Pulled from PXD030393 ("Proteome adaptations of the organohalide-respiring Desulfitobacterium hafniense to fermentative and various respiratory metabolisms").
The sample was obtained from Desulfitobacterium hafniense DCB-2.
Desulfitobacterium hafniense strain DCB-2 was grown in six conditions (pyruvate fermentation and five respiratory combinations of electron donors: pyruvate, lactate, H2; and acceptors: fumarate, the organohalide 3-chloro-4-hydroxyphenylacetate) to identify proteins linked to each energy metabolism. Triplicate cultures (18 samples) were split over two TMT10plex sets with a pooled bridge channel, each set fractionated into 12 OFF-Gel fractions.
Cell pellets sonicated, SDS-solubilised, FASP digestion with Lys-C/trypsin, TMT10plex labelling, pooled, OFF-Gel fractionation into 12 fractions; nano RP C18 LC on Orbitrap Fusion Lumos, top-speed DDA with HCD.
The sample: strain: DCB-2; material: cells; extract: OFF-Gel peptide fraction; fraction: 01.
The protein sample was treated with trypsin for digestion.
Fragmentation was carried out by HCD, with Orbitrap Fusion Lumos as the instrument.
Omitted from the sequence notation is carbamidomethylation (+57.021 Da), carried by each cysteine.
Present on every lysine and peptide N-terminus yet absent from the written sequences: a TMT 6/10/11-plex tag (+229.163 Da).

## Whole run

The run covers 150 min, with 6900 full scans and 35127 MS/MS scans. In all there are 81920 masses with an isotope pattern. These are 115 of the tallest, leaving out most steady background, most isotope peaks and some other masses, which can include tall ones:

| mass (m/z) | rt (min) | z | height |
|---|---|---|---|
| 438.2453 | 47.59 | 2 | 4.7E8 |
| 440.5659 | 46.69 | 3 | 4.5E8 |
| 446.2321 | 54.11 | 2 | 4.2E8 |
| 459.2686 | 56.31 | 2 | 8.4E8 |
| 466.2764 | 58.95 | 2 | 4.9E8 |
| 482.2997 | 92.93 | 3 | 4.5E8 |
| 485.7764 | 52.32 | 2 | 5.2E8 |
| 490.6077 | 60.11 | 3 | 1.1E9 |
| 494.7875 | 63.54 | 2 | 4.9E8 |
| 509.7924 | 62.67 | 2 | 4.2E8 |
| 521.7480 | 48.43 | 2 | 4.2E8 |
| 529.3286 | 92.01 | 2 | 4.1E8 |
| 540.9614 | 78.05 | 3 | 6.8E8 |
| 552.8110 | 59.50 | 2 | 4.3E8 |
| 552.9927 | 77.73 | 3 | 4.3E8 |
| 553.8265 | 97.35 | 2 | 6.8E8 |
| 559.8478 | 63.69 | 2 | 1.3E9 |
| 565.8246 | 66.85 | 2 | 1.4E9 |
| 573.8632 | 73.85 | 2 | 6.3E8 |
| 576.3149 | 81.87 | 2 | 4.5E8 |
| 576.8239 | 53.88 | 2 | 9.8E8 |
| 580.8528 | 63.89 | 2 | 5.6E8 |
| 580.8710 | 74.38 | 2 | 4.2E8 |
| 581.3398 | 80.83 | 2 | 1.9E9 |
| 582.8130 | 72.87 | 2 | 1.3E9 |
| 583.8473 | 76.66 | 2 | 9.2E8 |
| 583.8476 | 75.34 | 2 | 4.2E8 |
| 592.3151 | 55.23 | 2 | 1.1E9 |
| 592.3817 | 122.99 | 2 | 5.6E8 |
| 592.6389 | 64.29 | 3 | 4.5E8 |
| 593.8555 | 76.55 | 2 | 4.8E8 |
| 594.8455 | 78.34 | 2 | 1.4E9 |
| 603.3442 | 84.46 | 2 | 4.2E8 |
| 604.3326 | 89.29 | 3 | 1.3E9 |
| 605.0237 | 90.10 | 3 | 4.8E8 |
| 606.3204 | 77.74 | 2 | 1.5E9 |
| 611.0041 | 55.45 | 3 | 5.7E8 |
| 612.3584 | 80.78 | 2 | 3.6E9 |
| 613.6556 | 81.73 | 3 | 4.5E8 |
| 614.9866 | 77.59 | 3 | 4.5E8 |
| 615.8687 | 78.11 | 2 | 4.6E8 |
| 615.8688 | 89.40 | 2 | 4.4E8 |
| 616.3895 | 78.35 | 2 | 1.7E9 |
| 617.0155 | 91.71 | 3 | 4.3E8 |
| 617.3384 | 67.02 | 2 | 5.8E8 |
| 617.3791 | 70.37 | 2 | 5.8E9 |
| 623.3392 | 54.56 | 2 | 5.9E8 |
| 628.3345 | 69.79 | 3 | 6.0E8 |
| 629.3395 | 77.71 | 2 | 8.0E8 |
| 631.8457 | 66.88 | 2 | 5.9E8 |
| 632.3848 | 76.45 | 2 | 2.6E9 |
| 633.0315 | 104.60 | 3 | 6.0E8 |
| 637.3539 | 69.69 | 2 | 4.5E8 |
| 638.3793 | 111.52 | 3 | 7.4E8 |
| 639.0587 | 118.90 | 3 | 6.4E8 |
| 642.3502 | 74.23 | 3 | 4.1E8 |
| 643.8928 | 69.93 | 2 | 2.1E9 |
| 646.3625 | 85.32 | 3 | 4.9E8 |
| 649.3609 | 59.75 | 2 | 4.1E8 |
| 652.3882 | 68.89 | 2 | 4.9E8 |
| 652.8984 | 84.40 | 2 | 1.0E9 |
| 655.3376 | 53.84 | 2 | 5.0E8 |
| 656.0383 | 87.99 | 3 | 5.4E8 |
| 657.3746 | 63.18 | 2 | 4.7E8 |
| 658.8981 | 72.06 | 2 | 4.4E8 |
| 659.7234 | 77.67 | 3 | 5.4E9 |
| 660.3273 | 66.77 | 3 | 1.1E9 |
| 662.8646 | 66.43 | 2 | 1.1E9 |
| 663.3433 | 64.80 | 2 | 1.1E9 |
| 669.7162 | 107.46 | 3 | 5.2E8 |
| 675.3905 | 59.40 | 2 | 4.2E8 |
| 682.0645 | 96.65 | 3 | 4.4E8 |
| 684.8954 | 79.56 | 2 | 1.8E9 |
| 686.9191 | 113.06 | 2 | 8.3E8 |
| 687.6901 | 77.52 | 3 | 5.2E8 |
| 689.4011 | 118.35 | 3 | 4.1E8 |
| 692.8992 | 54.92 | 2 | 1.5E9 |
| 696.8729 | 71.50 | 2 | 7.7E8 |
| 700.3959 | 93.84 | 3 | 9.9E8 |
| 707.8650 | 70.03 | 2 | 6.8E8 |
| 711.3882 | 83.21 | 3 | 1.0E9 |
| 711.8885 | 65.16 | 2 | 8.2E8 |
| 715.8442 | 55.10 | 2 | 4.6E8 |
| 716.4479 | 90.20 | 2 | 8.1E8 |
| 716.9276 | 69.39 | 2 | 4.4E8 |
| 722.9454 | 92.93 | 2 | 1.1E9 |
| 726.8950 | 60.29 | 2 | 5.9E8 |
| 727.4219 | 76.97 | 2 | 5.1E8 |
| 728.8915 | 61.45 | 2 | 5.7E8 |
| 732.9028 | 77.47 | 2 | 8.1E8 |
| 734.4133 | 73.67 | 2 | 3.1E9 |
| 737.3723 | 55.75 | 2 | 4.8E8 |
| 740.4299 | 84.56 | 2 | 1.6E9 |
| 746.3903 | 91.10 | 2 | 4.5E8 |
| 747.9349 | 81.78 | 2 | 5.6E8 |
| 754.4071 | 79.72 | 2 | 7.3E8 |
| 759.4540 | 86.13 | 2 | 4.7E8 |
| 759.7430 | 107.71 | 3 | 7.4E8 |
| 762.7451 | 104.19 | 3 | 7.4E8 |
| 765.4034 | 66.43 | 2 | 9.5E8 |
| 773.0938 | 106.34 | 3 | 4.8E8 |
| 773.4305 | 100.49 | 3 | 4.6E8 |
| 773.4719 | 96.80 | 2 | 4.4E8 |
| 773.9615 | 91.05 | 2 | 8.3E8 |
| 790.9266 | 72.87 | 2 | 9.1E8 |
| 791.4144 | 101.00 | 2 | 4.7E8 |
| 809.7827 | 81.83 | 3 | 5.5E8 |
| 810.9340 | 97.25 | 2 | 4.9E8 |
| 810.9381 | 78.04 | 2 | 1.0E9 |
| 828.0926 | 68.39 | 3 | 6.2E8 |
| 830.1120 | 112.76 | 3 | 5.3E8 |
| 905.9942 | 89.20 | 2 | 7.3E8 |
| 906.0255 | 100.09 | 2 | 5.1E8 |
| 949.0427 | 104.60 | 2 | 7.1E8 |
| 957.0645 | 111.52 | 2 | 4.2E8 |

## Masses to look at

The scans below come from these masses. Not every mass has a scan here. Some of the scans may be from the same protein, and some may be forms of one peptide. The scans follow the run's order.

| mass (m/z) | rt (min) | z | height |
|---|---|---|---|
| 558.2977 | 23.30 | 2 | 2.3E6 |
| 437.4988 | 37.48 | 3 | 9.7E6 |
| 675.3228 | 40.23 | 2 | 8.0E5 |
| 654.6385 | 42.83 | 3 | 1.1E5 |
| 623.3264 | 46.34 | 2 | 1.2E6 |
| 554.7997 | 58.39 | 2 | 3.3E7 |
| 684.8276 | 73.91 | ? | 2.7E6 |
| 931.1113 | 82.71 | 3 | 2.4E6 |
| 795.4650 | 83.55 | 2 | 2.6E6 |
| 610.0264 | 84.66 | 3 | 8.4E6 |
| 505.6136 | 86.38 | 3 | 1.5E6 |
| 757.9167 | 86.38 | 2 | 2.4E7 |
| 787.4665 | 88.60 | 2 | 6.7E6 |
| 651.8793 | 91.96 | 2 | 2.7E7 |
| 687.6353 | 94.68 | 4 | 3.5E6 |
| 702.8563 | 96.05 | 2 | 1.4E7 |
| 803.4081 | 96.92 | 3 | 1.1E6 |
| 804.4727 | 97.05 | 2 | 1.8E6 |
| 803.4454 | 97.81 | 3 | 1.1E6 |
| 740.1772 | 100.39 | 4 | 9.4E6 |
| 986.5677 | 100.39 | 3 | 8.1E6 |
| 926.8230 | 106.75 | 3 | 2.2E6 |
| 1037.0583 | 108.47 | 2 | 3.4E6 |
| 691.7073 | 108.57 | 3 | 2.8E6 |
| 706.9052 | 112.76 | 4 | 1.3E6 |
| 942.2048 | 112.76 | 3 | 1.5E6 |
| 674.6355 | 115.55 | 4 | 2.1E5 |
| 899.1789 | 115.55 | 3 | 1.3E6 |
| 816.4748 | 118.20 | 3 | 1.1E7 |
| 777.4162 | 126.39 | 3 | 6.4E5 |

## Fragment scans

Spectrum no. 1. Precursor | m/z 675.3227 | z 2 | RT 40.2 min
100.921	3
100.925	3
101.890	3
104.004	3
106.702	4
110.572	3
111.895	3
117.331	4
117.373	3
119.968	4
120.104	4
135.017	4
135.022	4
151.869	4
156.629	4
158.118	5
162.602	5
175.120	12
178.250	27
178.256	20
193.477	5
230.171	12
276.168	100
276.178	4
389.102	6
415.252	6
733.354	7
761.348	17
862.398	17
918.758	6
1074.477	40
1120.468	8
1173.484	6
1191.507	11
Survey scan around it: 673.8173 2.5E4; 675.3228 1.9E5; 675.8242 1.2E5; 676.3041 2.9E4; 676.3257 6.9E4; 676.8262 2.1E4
Fragment assignments:
175.120	y1 +R
276.168	y2 +T
415.252	b2 +GQ
761.348	b5 +CGE
862.398	b6 +T
1074.477	b8 +PD
733.354	a5
230.171	intact tag
Top candidate: GQCGETPDTR
Match confidence: fair
Protein: Acetyl xylan esterase (Dhaf_0284, B8G0T3), if the peptide is right

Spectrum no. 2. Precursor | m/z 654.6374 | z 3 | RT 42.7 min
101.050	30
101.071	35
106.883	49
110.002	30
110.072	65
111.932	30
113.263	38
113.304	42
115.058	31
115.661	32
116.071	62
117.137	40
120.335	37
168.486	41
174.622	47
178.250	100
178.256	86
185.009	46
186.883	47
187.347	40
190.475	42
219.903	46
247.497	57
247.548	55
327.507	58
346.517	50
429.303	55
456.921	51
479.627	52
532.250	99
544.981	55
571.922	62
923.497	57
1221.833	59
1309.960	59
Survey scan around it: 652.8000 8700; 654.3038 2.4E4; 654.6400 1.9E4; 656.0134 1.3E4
Fragment assignments: -
Top candidate: no peptide assigned

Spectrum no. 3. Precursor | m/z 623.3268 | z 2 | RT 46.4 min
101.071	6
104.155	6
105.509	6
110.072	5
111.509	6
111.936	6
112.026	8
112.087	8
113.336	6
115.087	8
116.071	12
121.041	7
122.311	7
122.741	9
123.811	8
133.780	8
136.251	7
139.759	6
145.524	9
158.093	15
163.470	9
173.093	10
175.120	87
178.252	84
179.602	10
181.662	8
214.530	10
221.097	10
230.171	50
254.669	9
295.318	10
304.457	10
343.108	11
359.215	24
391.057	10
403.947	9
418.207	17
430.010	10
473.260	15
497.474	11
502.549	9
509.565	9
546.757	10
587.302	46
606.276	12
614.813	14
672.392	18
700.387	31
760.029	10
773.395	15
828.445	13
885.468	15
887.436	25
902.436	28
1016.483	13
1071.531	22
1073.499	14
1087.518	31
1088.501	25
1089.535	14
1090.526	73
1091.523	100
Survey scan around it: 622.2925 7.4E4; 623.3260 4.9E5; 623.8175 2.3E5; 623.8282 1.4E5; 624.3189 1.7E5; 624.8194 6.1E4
Fragment assignments:
175.120	y1 +R
418.207	y4 +GAD
773.395	y8
887.436	y9 +N
359.215	b1 +E
473.260	b2 +N
587.302	b4 +GG
700.387	b5 +L
828.445	b6 +Q
885.468	b7 +G
1071.531	b9 +AD
158.093	y1-NH3
672.392	a5
614.813	precursor-NH3 2+
101.071	immonium Q
112.087	immonium R-NH3
230.171	intact tag
Top candidate: ENGGLQGADR
Match confidence: firm
Protein: Anaerobic dimethyl sulfoxide reductase, A subunit, DmsA/YnfE family (Dhaf_2563, B8FV81)

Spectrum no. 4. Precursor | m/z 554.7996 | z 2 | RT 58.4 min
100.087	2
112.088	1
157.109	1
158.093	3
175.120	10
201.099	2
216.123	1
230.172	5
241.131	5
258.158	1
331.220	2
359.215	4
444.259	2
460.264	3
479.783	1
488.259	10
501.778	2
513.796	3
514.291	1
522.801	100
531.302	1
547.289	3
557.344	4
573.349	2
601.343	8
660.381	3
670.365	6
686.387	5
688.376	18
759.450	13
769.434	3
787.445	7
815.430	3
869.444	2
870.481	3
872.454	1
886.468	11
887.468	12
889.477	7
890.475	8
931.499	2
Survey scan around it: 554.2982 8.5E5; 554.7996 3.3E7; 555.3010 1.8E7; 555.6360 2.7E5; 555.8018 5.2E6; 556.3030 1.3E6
Fragment assignments:
175.120	y1 +R
359.215	b1 +E
488.259	b2 +E
601.343	b3 +L
688.376	b4 +S
787.445	b5 +V
157.109	y1-H2O
158.093	y1-NH3
258.158	y2-CH4SO
444.259	y4-CH4SO
557.344	y5-CH4SO
686.387	y6-CH4SO
670.365	b4-H2O
769.434	b5-H2O
870.481	b6-CH4SO
331.220	a1
460.264	a2
573.349	a3
660.381	a4
759.450	a5
522.801	precursor-CH4SO 2+
112.088	immonium R-NH3
230.172	intact tag
Top candidate: EELSVM(ox)R
Match confidence: firm
Protein: Phenylalanine--tRNA ligase beta subunit (pheT, B8G0L9)

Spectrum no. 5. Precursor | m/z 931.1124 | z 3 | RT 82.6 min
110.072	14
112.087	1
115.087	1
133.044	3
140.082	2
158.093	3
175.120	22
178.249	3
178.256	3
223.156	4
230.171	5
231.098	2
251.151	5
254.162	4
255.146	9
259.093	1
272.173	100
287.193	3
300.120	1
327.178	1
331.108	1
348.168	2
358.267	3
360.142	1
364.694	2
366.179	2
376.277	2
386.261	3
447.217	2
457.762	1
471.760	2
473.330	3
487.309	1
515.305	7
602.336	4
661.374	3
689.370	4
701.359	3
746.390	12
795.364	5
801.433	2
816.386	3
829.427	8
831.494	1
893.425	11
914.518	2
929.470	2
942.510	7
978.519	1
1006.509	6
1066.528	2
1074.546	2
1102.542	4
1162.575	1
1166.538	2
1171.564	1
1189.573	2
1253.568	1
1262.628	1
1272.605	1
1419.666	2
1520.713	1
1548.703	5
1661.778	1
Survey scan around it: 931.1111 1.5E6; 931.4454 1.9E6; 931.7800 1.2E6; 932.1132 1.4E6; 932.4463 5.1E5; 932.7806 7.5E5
Fragment assignments:
175.120	y1 +R
272.173	y2 +P
701.359	y7
816.386	y8 +D
929.470	y9 +L
1066.528	y10 +H
287.193	b1 +G
386.261	b2 +V
515.305	b3 +E
602.336	b4 +S
689.370	b5 +S
746.390	b6 +G
893.425	b7 +M(ox)
1006.509	b8 +L
1166.538	b9 +C
1253.568	b10 +S
158.093	y1-NH3
254.162	y2-H2O
255.146	y2-NH3
829.427	b7-CH4SO
942.510	b8-CH4SO
1102.542	b9-CH4SO
1189.573	b10-CH4SO
1419.666	b12-CH4SO
1548.703	b13-CH4SO
358.267	a2
487.309	a3
661.374	a5
978.519	a8
223.156	int. LH-CO
231.098	int. TE
251.151	int. LH
259.093	int. EE
360.142	int. TEE
366.179	int. HLD
110.072	immonium H
112.087	immonium R-NH3
133.044	immonium C(cam)
230.171	intact tag
Top candidate: GVESSGM(ox)LCSTEELHLDSGLGDPR
Match confidence: firm
Protein: Phenylalanine--tRNA ligase beta subunit (pheT, B8G0L9)

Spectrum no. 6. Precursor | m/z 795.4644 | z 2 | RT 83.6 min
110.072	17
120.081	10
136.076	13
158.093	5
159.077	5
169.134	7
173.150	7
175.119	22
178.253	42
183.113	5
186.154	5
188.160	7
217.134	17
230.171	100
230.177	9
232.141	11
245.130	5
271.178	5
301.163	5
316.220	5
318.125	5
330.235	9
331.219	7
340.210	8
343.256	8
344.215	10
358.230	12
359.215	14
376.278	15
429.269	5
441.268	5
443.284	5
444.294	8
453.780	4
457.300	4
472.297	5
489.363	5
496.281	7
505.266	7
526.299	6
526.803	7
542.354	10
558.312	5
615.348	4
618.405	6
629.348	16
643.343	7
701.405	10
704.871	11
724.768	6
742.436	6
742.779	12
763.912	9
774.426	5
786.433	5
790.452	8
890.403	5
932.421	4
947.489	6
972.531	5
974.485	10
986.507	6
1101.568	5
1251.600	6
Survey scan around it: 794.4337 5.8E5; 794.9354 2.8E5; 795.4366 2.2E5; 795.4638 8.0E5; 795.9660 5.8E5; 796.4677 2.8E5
Fragment assignments:
376.278	y1 +K
489.363	y2 +L
618.405	y3 +E
790.452	y5 +GD
359.215	b1 +E
472.297	b2 +L
701.405	b4 +TQ
972.531	b7 +VGD
1101.568	b8 +E
331.219	a1
230.171	intact tag
Top candidate: ELTQVGDELK
Match confidence: good
Protein: Putative GTP-binding protein (Dhaf_0124, B8FZB0)

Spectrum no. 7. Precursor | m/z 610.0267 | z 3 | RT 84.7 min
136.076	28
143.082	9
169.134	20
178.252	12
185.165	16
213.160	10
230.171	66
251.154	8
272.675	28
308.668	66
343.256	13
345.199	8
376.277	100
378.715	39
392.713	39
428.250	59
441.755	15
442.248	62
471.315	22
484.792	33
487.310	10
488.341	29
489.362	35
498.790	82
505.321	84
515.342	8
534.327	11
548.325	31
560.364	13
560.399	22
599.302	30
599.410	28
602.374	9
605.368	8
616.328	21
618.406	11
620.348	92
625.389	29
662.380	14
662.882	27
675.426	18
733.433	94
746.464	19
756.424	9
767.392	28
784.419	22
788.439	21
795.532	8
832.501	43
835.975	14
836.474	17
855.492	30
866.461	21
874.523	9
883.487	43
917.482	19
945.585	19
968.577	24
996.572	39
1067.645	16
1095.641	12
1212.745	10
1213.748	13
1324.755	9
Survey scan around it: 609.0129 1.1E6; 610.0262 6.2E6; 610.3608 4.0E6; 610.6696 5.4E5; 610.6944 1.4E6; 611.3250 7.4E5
Fragment assignments:
376.277	y1 +K
505.321	y2 +E
620.348	y3 +D
733.433	y4 +L
832.501	y5 +V
945.585	y6 +L
1212.745	y9 +PAV
345.199	b1 +D
251.154	b2 2+ +R
616.328	b3 +D
308.668	b3 2+
784.419	b5 +PA
392.713	b5 2+
883.487	b6 +V
442.248	b6 2+
996.572	b7 +L
498.790	b7 2+
1095.641	b8 +V
548.325	b8 2+
662.380	b10 2+ +LD
487.310	y2-H2O
599.302	b3-NH3
767.392	b5-NH3
866.461	b6-NH3
756.424	a5
855.492	a6
968.577	a7
1067.645	a8
185.165	int. VL-CO
213.160	int. VL
230.171	intact tag
1213.748	y9 13C
Top candidate: DRDPAVLVLDEK
Match confidence: firm
Protein: Cobalamin (Vitamin B12) biosynthesis CbiG protein (Dhaf_1299, B8G237)

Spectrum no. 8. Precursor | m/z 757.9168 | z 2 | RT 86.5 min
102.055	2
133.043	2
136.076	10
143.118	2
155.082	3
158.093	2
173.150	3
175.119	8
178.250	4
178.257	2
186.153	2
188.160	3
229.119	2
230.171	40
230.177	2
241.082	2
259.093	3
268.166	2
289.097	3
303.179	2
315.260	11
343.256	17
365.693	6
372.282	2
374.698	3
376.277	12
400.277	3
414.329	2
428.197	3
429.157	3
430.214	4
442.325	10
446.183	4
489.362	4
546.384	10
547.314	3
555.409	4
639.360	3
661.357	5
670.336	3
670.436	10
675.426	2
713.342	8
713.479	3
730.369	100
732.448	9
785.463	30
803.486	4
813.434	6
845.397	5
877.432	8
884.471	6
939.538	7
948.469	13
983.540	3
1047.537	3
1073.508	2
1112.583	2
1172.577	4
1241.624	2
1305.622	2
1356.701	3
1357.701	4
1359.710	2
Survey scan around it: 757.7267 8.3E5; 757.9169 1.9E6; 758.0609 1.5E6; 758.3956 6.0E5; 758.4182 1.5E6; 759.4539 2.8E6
Fragment assignments:
175.119	y1 +R
303.179	y2 +Q
730.369	y6
845.397	y7 +D
1073.508	y9 +LD
1172.577	y10 +V
343.256	b1 +I
442.325	b2 +V
555.409	b3 +L
670.436	b4 +D
785.463	b5 +D
939.538	b7 +PG
158.093	y1-NH3
446.183	y3-NH3
713.342	y6-NH3
315.260	a1
414.329	a2
155.082	int. PG
229.119	int. LD
268.166	int. PGL
289.097	int. CQ
428.197	int. PGLC
133.043	immonium C(cam)
230.171	intact tag
Top candidate: IVLDDPGLCQR
Match confidence: firm
Protein: Phenylalanine--tRNA ligase beta subunit (pheT, B8G0L9)

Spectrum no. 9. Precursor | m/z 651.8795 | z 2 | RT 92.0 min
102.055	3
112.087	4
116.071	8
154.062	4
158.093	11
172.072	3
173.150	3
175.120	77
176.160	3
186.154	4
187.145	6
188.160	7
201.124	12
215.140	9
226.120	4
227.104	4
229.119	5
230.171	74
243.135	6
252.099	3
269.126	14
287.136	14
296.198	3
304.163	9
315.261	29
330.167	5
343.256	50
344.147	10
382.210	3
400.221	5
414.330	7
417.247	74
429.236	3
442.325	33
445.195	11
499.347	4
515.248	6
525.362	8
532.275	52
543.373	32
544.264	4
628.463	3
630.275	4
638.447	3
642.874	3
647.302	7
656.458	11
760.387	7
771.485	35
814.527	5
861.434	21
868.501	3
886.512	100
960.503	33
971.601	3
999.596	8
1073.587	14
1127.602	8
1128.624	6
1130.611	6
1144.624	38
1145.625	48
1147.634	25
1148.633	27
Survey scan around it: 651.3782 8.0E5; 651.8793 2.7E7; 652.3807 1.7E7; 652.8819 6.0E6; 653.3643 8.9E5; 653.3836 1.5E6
Fragment assignments:
175.120	y1 +R
304.163	y2 +E
417.247	y3 +I
532.275	y4 +D
647.302	y5 +D
760.387	y6 +L
861.434	y7 +T
960.503	y8 +V
343.256	b1 +L
442.325	b2 +V
543.373	b3 +T
656.458	b4 +L
771.485	b5 +D
886.512	b6 +D
999.596	b7 +I
158.093	y1-NH3
287.136	y2-NH3
400.221	y3-NH3
515.248	y4-NH3
630.275	y5-NH3
525.362	b3-H2O
638.447	b4-H2O
868.501	b6-H2O
315.261	a1
414.330	a2
628.463	a4
971.601	a7
642.874	precursor-H2O 2+
187.145	int. TL-CO
201.124	int. VT
215.140	int. TL
229.119	int. LD
243.135	int. IE
330.167	int. TLD
344.147	int. LDD
429.236	int. VTLD
445.195	int. TLDD
102.055	immonium E
112.087	immonium R-NH3
230.171	intact tag
Top candidate: LVTLDDIER
Match confidence: firm
Protein: Phenylalanine--tRNA ligase beta subunit (pheT, B8G0L9)

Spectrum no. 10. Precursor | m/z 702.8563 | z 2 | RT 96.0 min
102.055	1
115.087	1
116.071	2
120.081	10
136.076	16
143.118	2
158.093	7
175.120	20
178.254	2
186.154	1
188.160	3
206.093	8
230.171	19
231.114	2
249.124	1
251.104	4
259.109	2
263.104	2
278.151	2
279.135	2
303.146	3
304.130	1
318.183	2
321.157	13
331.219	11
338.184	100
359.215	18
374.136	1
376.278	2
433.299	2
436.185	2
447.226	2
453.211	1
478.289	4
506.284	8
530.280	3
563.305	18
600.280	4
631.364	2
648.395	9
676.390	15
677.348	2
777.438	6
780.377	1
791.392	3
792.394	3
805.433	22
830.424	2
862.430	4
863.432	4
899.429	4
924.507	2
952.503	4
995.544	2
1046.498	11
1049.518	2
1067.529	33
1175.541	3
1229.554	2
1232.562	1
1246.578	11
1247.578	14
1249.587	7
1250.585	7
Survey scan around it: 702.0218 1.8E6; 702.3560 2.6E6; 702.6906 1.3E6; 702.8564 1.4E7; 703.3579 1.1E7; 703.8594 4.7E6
Fragment assignments:
175.120	y1 +R
338.184	y2 +Y
453.211	y3 +D
600.280	y4 +F
899.429	y7 +GLE
1046.498	y8 +F
359.215	b1 +E
506.284	b2 +F
563.305	b3 +G
676.390	b4 +L
805.433	b5 +E
952.503	b6 +F
1067.529	b7 +D
158.093	y1-NH3
321.157	y2-NH3
436.185	y3-NH3
1049.518	b7-H2O
331.219	a1
478.289	a2
648.395	a4
777.438	a5
924.507	a6
263.104	int. FD
318.183	int. FGL
447.226	int. FGLE
102.055	immonium E
120.081	immonium F
136.076	immonium Y
230.171	intact tag
Top candidate: EFGLEFDYR
Match confidence: firm
Protein: Phenylalanine--tRNA ligase beta subunit (pheT, B8G0L9)

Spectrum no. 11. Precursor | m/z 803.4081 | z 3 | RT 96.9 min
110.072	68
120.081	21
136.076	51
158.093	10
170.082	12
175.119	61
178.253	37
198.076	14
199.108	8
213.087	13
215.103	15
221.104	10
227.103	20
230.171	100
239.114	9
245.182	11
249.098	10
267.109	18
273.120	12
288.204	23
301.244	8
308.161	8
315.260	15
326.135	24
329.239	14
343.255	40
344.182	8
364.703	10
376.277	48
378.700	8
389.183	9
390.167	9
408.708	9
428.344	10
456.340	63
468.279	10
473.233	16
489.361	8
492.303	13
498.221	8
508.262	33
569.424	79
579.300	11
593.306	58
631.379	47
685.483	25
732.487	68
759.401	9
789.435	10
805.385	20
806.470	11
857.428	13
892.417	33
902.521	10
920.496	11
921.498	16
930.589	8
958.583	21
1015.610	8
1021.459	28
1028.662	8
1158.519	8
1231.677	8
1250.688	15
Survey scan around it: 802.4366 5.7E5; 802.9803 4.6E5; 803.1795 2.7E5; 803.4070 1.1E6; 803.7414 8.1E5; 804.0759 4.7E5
Fragment assignments:
175.119	y1 +R
593.306	y5
805.385	y7 +PD
892.417	y8 +S
1021.459	y9 +E
1158.519	y10 +H
343.255	b1 +L
456.340	b2 +L
569.424	b3 +I
732.487	b4 +Y
958.583	b6 +PE
1250.688	b8 +YE
158.093	y1-NH3
273.120	y2-NH3
315.260	a1
428.344	a2
930.589	a6
199.108	int. PE-CO
213.087	int. PD
215.103	int. VD
227.103	int. PE
239.114	int. EH-CO
249.098	int. EH-H2O
267.109	int. EH
390.167	int. YPE
110.072	immonium H
120.081	immonium F
136.076	immonium Y
230.171	intact tag
Top candidate: LLIYPEYEHESPDGFVDR
Match confidence: firm
Protein: Acetyl xylan esterase (Dhaf_0284, B8G0T3)

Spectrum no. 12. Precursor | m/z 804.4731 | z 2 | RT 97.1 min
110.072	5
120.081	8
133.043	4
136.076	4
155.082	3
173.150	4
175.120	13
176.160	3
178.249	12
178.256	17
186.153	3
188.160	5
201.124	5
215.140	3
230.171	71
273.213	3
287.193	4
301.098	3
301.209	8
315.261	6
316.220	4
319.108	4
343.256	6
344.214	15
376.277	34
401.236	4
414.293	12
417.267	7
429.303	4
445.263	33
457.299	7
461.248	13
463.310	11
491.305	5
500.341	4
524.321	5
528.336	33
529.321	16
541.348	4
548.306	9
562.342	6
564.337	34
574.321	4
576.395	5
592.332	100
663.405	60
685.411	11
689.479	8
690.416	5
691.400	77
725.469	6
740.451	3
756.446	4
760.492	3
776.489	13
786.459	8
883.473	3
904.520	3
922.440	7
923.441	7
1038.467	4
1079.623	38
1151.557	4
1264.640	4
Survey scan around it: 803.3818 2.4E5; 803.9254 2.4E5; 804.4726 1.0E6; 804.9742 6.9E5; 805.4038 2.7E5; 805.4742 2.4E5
Fragment assignments:
175.120	y1 +R
541.348	y5
725.469	y7 +AL
1079.623	y10 +PQE
301.209	b1 +A
414.293	b2 +I
529.321	b3 +D
883.473	b6 +PQE
524.321	y5-NH3
273.213	a1
230.171	intact tag
Top candidate: AIDPQEALPGLVR
Match confidence: good
Protein: Acetyl xylan esterase (Dhaf_0284, B8G0T3)

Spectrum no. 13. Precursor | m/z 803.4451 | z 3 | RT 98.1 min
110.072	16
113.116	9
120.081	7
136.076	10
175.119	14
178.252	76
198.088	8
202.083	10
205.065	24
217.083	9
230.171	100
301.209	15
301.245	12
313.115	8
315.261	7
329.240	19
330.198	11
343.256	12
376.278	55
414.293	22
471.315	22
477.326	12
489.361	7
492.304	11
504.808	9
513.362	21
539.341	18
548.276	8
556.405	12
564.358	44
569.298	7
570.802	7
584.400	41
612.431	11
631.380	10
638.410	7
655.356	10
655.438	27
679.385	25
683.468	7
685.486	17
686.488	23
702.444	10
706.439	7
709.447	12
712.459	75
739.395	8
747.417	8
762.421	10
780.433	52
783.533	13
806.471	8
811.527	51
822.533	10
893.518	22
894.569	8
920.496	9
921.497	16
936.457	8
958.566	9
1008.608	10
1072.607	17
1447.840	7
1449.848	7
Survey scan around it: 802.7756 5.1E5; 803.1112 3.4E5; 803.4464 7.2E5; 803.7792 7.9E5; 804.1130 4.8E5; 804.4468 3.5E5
Fragment assignments:
376.278	y1 +K
477.326	y2 +T
564.358	y3 +S
679.385	y4 +D
780.433	y5 +T
893.518	y6 +I
301.209	b1 +A
414.293	b2 +L
471.315	b3 +G
584.400	b4 +L
655.438	b5 +A
712.459	b6 +G
811.527	b7 +V
958.566	b8 +M(ox)
1072.607	b10 +GG
762.421	y5-H2O
894.569	b8-CH4SO
1008.608	b10-CH4SO
556.405	a4
783.533	a7
202.083	int. NS
205.065	int. M(ox)G
217.083	int. SE
230.171	intact tag
Top candidate: ALGLAGVM(ox)GGLNSEITDSTK
Match confidence: firm
Protein: Phenylalanine--tRNA ligase beta subunit (pheT, B8G0L9)

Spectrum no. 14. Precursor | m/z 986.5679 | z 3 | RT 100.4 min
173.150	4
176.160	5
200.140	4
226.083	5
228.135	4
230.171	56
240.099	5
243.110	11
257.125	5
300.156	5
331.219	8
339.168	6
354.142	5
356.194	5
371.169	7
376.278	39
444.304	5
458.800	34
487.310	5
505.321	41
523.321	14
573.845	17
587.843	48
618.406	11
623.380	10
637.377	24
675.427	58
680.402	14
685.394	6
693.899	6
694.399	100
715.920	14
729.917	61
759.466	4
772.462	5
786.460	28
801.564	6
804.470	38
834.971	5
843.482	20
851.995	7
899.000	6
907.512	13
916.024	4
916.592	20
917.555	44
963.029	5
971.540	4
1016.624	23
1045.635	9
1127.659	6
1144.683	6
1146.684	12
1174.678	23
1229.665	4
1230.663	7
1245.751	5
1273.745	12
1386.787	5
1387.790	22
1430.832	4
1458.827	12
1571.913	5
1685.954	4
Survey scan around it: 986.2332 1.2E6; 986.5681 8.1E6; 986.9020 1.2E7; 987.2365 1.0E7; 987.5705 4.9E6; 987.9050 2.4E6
Fragment assignments:
376.278	y1 +K
505.321	y2 +E
618.406	y3 +I
675.427	y4 +G
804.470	y5 +E
917.555	y6 +L
1016.624	y7 +V
1144.683	y8 +Q
1386.787	y10 +NQ
693.899	y10 2+
331.219	b1 +T
444.304	b2 +L
801.564	b3 +K
916.592	b4 +D
458.800	b4 2+
1045.635	b5 +E
523.321	b5 2+
1174.678	b6 +E
587.843	b6 2+
1273.745	b7 +V
637.377	b7 2+
1387.790	b8 +N
694.399	b8 2+
1458.827	b9 +A
729.917	b9 2+
1571.913	b10 +L
786.460	b10 2+
1685.954	b11 +N
843.482	b11 2+
907.512	b12 2+ +Q
971.540	b13 2+ +Q
487.310	y2-H2O
1127.659	y8-NH3
685.394	b8-H2O 2+
834.971	b11-NH3 2+
899.000	b12-NH3 2+
963.029	b13-NH3 2+
1146.684	a6
1245.751	a7
1430.832	a9
200.140	int. LN-CO
228.135	int. LN
243.110	int. NQ
257.125	int. QQ
300.156	int. LEG
356.194	int. LNQ
371.169	int. NQQ
230.171	intact tag
Top candidate: TLKDEEVNALNQQVLEGIEK
Match confidence: firm
Protein: Phenylalanine--tRNA ligase beta subunit (pheT, B8G0L9)

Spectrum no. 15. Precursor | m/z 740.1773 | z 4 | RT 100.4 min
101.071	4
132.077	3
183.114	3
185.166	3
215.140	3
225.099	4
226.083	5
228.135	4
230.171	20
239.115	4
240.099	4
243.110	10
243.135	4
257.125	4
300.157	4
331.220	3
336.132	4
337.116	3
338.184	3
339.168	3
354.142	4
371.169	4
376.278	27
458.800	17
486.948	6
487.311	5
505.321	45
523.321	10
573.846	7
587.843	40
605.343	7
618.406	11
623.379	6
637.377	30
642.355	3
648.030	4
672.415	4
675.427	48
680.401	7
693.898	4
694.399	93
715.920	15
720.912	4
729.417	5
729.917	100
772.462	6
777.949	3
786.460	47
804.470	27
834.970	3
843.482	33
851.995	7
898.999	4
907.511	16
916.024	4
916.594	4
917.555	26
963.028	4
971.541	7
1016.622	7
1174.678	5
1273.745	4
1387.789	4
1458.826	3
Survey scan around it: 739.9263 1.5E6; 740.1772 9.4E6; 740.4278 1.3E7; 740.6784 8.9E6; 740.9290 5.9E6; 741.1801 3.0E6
The same neutral mass as scan 14, at another charge and at about the same time. Recurring here: that scan's y1, y2, y3, y4, y5, y6, y7 and y10 2+.
Fragment assignments:
376.278	y1 +K
505.321	y2 +E
618.406	y3 +I
675.427	y4 +G
804.470	y5 +E
917.555	y6 +L
1016.622	y7 +V
693.898	y10 2+ +NQQ
331.220	b1 +T
916.594	b4 +LKD
458.800	b4 2+
523.321	b5 2+ +E
1174.678	b6 +E
587.843	b6 2+
1273.745	b7 +V
637.377	b7 2+
1387.789	b8 +N
694.399	b8 2+
1458.826	b9 +A
729.917	b9 2+
786.460	b10 2+ +L
843.482	b11 2+ +N
907.511	b12 2+ +Q
971.541	b13 2+ +Q
487.311	y2-H2O
720.912	b9-H2O 2+
777.949	b10-NH3 2+
834.970	b11-NH3 2+
898.999	b12-NH3 2+
963.028	b13-NH3 2+
215.140	int. LE-CO
228.135	int. LN
243.110	int. NQ
243.135	int. LE
257.125	int. QQ
300.157	int. LEG
371.169	int. NQQ
101.071	immonium Q
230.171	intact tag
Top candidate: TLKDEEVNALNQQVLEGIEK
Match confidence: firm
Protein: Phenylalanine--tRNA ligase beta subunit (pheT, B8G0L9)

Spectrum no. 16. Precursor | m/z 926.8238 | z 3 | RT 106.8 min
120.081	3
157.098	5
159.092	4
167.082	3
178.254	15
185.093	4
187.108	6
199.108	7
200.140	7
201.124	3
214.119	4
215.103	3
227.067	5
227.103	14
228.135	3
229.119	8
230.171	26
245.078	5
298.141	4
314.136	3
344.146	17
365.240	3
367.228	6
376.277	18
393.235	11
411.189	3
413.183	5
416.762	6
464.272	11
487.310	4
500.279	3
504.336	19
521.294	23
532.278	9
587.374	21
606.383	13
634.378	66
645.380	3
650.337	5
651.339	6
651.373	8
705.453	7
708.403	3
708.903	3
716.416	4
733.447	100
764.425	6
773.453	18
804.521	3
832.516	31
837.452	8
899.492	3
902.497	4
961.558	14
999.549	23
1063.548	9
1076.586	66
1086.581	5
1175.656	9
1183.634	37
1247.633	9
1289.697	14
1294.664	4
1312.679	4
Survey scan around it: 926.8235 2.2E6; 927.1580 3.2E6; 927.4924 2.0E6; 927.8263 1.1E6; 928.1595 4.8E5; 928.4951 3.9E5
Fragment assignments:
376.277	y1 +K
504.336	y2 +Q
651.373	y3 +M(ox)
837.452	y4 +W
1063.548	y6 +PE
532.278	y6 2+
1247.633	y8 +PS
393.235	b1 +Y
464.272	b2 +A
521.294	b3 +G
634.378	b4 +L
733.447	b5 +V
832.516	b6 +V
961.558	b7 +E
1076.586	b8 +D
1175.656	b9 +V
1289.697	b10 +N
487.310	y2-NH3
587.374	y3-CH4SO
773.453	y4-CH4SO
902.497	y5-CH4SO
999.549	y6-CH4SO
500.279	y6-CH4SO 2+
1086.581	y7-CH4SO
1183.634	y8-CH4SO
1312.679	y9-CH4SO
365.240	a1
606.383	a4
705.453	a5
804.521	a6
157.098	int. PS-CO
167.082	int. PS-H2O
185.093	int. PS
187.108	int. DV-CO
199.108	int. EP-CO
200.140	int. NI-CO
201.124	int. VE-CO
214.119	int. VN
215.103	int. DV
227.067	int. ED-H2O
227.103	int. EP
228.135	int. NI
229.119	int. VE
245.078	int. ED
314.136	int. EPS
344.146	int. VED
411.189	int. EPSP
413.183	int. PEW
159.092	immonium W
230.171	intact tag
Top candidate: YAGLVVEDVNIEPSPEWM(ox)QK
Match confidence: firm
Protein: Phenylalanine--tRNA ligase beta subunit (pheT, B8G0L9)

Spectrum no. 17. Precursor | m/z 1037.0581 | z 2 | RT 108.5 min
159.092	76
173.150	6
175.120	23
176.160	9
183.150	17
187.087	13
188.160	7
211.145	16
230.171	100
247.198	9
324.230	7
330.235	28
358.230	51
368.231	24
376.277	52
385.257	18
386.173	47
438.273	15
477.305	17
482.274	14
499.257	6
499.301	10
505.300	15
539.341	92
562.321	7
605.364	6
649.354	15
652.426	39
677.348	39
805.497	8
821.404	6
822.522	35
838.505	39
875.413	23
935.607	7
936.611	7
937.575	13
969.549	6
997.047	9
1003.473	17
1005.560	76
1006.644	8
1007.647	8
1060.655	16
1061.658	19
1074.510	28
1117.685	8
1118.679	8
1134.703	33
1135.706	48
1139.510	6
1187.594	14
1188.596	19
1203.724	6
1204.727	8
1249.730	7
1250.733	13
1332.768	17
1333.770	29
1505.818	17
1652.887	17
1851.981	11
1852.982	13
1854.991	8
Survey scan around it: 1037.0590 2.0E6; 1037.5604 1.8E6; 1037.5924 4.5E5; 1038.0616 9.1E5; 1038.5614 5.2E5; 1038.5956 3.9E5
Fragment assignments:
175.120	y1 +R
385.257	y3 +PL
499.301	y4 +N
822.522	y7 +PLL
935.607	y8 +I
1006.644	y9 +A
1134.703	y10 +Q
1249.730	y11 +D
358.230	b1 +Q
505.300	b2 +F
562.321	b3 +G
677.348	b4 +D
368.231	y3-NH3
482.274	y4-NH3
805.497	y7-NH3
1117.685	y10-NH3
1332.768	y12-CH4SO
875.413	b6-CH4SO
1003.473	b7-CH4SO
1074.510	b8-CH4SO
1187.594	b9-CH4SO
330.235	a1
477.305	a2
649.354	a4
324.230	int. IPL
438.273	int. PLLN
230.171	intact tag
936.611	y8 13C
1007.647	y9 13C
1118.679	y10-NH3 13C
1188.596	b9-CH4SO 13C
Top candidate: QFGDM(ox)DQAIPLLNPLR
Match confidence: firm
Protein: Phenylalanine--tRNA ligase beta subunit (pheT, B8G0L9)

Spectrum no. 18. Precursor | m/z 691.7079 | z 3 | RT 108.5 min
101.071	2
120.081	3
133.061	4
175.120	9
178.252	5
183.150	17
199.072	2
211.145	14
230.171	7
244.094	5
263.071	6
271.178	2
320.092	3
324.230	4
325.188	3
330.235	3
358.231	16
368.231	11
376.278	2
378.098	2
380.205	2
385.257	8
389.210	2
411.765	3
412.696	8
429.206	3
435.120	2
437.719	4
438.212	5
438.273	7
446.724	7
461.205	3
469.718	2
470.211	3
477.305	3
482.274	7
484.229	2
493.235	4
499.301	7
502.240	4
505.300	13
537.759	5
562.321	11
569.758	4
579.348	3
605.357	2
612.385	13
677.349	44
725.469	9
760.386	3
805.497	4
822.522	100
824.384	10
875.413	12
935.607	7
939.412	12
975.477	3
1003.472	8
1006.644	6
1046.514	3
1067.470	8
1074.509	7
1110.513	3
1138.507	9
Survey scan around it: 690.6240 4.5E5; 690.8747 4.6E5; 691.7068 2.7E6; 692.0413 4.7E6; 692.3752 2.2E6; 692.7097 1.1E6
Same neutral mass as scan 17, at another charge and at about the same time. Recurring here: that scan's b3, b4, y1, y3, y4, y7, y8 and y9.
Fragment assignments:
175.120	y1 +R
385.257	y3 +PL
499.301	y4 +N
612.385	y5 +L
725.469	y6 +L
822.522	y7 +P
411.765	y7 2+
935.607	y8 +I
1006.644	y9 +A
358.231	b1 +Q
505.300	b2 +F
562.321	b3 +G
677.349	b4 +D
824.384	b5 +M(ox)
939.412	b6 +D
1067.470	b7 +Q
1138.507	b8 +A
271.178	y2-NH3
368.231	y3-NH3
482.274	y4-NH3
805.497	y7-NH3
760.386	b5-CH4SO
875.413	b6-CH4SO
1003.472	b7-CH4SO
1074.509	b8-CH4SO
330.235	a1
477.305	a2
1110.513	a8
183.150	int. IP-CO
211.145	int. IP
244.094	int. DQ
263.071	int. DM(ox)
320.092	int. GDM(ox)
324.230	int. IPL
325.188	int. LNP
378.098	int. DM(ox)D
435.120	int. GDM(ox)D
438.273	int. PLLN
101.071	immonium Q
120.081	immonium F
230.171	intact tag
Top candidate: QFGDM(ox)DQAIPLLNPLR
Match confidence: firm
Protein: Phenylalanine--tRNA ligase beta subunit (pheT, B8G0L9)

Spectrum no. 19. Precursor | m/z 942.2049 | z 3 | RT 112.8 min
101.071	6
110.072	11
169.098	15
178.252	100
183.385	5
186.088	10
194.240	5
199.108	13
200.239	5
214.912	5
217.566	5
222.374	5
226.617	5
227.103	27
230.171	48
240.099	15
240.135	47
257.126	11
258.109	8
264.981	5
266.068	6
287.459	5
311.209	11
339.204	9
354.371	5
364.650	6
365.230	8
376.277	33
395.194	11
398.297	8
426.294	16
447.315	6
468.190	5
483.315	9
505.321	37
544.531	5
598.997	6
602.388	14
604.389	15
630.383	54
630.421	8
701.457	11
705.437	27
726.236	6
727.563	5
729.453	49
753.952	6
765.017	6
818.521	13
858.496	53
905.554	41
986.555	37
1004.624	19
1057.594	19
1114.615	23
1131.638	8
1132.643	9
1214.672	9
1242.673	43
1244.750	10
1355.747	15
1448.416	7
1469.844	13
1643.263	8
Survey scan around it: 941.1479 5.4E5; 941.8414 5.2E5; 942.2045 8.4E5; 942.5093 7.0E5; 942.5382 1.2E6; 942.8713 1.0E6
Fragment assignments:
376.277	y1 +K
505.321	y2 +E
604.389	y3 +V
705.437	y4 +T
818.521	y5 +L
905.554	y6 +S
1004.624	y7 +V
1469.844	y12
426.294	b2 +PV
483.315	b3 +G
630.383	b4 +F
729.453	b5 +V
858.496	b6 +E
986.555	b7 +Q
1057.594	b8 +A
1114.615	b9 +G
1242.673	b10 +Q
1355.747	b11 +L
398.297	a2
602.388	a4
701.457	a5
1214.672	a10
169.098	int. PA
186.088	int. GQ
199.108	int. PE-CO
227.103	int. PE
240.099	int. EQ-H2O
240.135	int. PAA
257.126	int. QAG
258.109	int. EQ
339.204	int. QLP
395.194	int. PEPA
101.071	immonium Q
230.171	intact tag
Top candidate: PVGFVEQAGQLPEPAAVSLTVEK
Match confidence: firm
Protein: Phenylalanine--tRNA ligase beta subunit (pheT, B8G0L9)

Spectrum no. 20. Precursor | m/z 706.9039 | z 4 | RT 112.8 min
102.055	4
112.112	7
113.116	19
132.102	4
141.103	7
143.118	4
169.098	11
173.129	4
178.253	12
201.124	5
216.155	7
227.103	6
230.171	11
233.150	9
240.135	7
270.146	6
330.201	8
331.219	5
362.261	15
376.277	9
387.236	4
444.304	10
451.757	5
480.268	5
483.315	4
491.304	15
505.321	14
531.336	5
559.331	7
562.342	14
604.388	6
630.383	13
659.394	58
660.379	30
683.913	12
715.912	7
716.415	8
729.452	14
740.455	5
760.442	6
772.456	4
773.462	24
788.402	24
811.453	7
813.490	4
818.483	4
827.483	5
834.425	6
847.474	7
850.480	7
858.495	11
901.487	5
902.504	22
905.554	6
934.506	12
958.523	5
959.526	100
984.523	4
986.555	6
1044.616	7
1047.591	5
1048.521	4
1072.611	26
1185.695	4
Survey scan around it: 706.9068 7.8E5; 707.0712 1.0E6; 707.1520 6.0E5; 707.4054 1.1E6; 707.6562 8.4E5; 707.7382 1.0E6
Same neutral mass as scan 19, in a different charge state and at about the same time. Shared peaks include scan 19's b4, b5, b6, b7, y1, y2, y3 and y6.
Fragment assignments:
376.277	y1 +K
505.321	y2 +E
604.388	y3 +V
905.554	y6 +SLT
483.315	b3 +PVG
630.383	b4 +F
729.452	b5 +V
858.495	b6 +E
986.555	b7 +Q
102.055	immonium E
230.171	intact tag
Top candidate: PVGFVEQAGQLPEPAAVSLTVEK
Match confidence: good
Protein: Phenylalanine--tRNA ligase beta subunit (pheT, B8G0L9)

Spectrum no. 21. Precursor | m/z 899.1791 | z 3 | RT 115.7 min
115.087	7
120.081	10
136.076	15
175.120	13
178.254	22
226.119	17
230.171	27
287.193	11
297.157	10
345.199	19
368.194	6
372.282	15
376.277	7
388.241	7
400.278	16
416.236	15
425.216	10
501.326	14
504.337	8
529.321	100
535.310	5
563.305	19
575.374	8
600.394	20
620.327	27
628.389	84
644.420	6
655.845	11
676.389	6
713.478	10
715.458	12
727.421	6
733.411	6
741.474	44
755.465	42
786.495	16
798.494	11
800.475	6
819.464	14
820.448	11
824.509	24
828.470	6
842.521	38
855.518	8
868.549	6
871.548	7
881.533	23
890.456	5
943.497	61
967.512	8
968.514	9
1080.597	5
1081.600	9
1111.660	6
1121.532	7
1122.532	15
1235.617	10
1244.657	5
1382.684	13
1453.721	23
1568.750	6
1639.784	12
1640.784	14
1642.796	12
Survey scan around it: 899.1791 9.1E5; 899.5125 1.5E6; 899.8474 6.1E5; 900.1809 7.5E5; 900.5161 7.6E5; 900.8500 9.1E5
Fragment assignments:
376.277	y1 +K
504.337	y3 +GA
575.374	y4 +A
819.464	y6 +PM(ox)
416.236	b2 +EG
529.321	b3 +L
727.421	b5 +PT
828.470	b6 +T
943.497	b7 +D
755.465	y6-CH4SO
868.549	y7-CH4SO
388.241	a2
501.326	a3
800.475	a6
297.157	int. PQA
368.194	int. PQAA
230.171	intact tag
Top candidate: EGLPTTDPQAALAGVLLPM(ox)AGAK
Match confidence: good
Protein: Malate/L-lactate dehydrogenase (Dhaf_1965, B8FR90)
Likely co-fragmented peptide: DAFLGSFLYEYSR (2+, m/z 898.96): y1 175.120, y3 425.216, b3 563.305, b4 676.389, b5 733.411, b6 820.448, b7 967.512, b8 1080.597, y9 1121.532

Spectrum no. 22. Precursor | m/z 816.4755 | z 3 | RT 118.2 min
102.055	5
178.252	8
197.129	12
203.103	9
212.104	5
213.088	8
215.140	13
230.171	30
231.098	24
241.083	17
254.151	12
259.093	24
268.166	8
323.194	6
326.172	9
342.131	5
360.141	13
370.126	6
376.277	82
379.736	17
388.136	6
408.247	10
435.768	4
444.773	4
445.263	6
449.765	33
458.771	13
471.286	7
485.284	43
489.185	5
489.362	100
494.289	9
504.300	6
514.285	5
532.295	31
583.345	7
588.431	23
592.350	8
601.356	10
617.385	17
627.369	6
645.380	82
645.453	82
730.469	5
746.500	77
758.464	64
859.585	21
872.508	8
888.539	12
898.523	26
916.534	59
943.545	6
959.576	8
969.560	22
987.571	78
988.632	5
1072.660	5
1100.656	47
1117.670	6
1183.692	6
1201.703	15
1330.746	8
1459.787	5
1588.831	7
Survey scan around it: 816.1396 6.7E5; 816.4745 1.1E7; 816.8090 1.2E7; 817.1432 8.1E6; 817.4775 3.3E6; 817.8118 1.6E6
Fragment assignments:
376.277	y1 +K
489.362	y2 +L
588.431	y3 +V
645.453	y4 +G
746.500	y5 +T
859.585	y6 +I
988.632	y7 +E
1117.670	y8 +E
445.263	b2 +TN
532.295	b3 +S
645.380	b4 +L
758.464	b5 +L
916.534	b7 +GT
987.571	b8 +A
1100.656	b9 +L
1201.703	b10 +T
1330.746	b11 +E
1459.787	b12 +E
1588.831	b13 +E
514.285	b3-H2O
627.369	b4-H2O
898.523	b7-H2O
969.560	b8-H2O
1183.692	b10-H2O
504.300	a3
617.385	a4
730.469	a5
888.539	a7
959.576	a8
1072.660	a9
197.129	int. LT-H2O
203.103	int. TE-CO
213.088	int. TE-H2O
215.140	int. LT
231.098	int. TE
241.083	int. EE-H2O
259.093	int. EE
342.131	int. TEE-H2O
360.141	int. TEE
370.126	int. EEE-H2O
388.136	int. EEE
489.185	int. TEEE
102.055	immonium E
230.171	intact tag
Top candidate: TNSLLGTALTEEEITGVLK
Match confidence: firm
Protein: Phenylalanine--tRNA ligase beta subunit (pheT, B8G0L9)

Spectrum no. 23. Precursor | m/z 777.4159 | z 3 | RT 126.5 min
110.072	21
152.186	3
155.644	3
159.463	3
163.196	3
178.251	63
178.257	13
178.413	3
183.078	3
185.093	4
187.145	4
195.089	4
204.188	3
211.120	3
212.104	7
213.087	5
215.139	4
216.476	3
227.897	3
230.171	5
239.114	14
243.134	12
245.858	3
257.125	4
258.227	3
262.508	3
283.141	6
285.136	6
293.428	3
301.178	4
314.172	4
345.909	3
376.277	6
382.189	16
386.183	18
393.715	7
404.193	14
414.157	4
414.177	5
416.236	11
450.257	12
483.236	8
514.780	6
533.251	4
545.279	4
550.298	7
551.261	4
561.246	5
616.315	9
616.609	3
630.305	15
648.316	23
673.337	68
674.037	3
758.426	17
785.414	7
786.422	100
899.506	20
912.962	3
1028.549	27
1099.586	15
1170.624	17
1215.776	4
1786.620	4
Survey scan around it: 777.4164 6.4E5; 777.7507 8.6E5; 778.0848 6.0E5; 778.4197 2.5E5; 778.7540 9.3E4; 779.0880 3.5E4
Fragment assignments:
404.193	y3 +HTF
551.261	y4 +F
648.316	y5 +P
416.236	b2 +AD
545.279	b3 +E
616.315	b4 +A
673.337	b5 +G
786.422	b6 +I
899.506	b7 +I
1028.549	b8 +E
1099.586	b9 +A
1170.624	b10 +A
386.183	y3-H2O
533.251	y4-H2O
630.305	y5-H2O
758.426	a6
187.145	int. TL-CO
211.120	int. HT-CO
215.139	int. TL
239.114	int. HT
243.134	int. IE
285.136	int. FH
314.172	int. IEA
382.189	int. PFH
483.236	int. PFHT
110.072	immonium H
230.171	intact tag
Top candidate: ADEAGIIEAAQTLGIPFHTF
Match confidence: firm
Protein: Cobalamin (Vitamin B12) biosynthesis CbiG protein (Dhaf_1299, B8G237)

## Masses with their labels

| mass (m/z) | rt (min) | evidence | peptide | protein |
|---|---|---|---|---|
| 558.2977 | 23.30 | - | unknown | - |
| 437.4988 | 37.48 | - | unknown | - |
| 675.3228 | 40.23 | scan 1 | GQCGETPDTR (uncertain) | Acetyl xylan esterase (B8G0T3), if the peptide is right |
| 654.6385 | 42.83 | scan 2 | unknown | - |
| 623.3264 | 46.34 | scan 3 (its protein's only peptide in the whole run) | ENGGLQGADR | Anaerobic dimethyl sulfoxide reductase, A subunit, DmsA/YnfE family (B8FV81) (rests on one peptide) |
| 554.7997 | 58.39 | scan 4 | EELSVM(ox)R | pheT |
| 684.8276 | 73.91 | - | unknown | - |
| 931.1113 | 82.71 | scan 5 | GVESSGM(ox)LCSTEELHLDSGLGDPR | pheT |
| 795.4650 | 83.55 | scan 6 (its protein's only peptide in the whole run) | ELTQVGDELK | Putative GTP-binding protein (B8FZB0) (rests on one peptide) |
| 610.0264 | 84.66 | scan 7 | DRDPAVLVLDEK | Cobalamin (Vitamin B12) biosynthesis CbiG protein (B8G237) |
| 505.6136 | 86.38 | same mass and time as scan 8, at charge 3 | IVLDDPGLCQR | pheT |
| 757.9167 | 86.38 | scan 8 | IVLDDPGLCQR | pheT |
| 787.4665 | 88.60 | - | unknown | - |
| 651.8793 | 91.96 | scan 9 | LVTLDDIER | pheT |
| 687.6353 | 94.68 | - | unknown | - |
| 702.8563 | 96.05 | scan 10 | EFGLEFDYR | pheT |
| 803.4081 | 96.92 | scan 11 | LLIYPEYEHESPDGFVDR | Acetyl xylan esterase (B8G0T3) |
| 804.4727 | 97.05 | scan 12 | AIDPQEALPGLVR | Acetyl xylan esterase (B8G0T3) |
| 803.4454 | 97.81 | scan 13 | ALGLAGVM(ox)GGLNSEITDSTK | pheT |
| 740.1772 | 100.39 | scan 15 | TLKDEEVNALNQQVLEGIEK | pheT |
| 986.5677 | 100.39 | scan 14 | TLKDEEVNALNQQVLEGIEK | pheT |
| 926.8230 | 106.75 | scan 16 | YAGLVVEDVNIEPSPEWM(ox)QK | pheT |
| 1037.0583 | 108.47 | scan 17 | QFGDM(ox)DQAIPLLNPLR | pheT |
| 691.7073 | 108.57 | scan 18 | QFGDM(ox)DQAIPLLNPLR | pheT |
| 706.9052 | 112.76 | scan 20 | PVGFVEQAGQLPEPAAVSLTVEK | pheT |
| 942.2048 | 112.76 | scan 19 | PVGFVEQAGQLPEPAAVSLTVEK | pheT |
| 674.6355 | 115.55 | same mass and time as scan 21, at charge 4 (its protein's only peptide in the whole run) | EGLPTTDPQAALAGVLLPM(ox)AGAK | Malate/L-lactate dehydrogenase (B8FR90) (rests on one peptide) |
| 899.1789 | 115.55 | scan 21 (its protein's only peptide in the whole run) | EGLPTTDPQAALAGVLLPM(ox)AGAK | Malate/L-lactate dehydrogenase (B8FR90) (rests on one peptide) |
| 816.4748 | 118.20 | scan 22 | TNSLLGTALTEEEITGVLK | pheT |
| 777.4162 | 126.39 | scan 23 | ADEAGIIEAAQTLGIPFHTF | Cobalamin (Vitamin B12) biosynthesis CbiG protein (B8G237) |

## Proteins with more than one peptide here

- Scans 4, 5, 8, 9, 10, 13, 14, 15, 16, 17, 18, 19, 20 and 22: 11 peptides of Phenylalanine--tRNA ligase beta subunit (pheT, B8G0L9). These scans cover residues 111-134, 214-244, 295-303, 318-337, 396-437, 529-551, 633-641 and 774-793 of its 801 residues.
- Scans 7 and 23: 2 peptides of Cobalamin (Vitamin B12) biosynthesis CbiG protein (Dhaf_1299, B8G237). These scans cover residues 99-110 and 296-315 of its 379 residues.
- Scans 11 and 12: 2 peptides of Acetyl xylan esterase (Dhaf_0284, B8G0T3). These scans cover residues 78-90 and 306-323 of its 333 residues. Scan 1 may belong here too.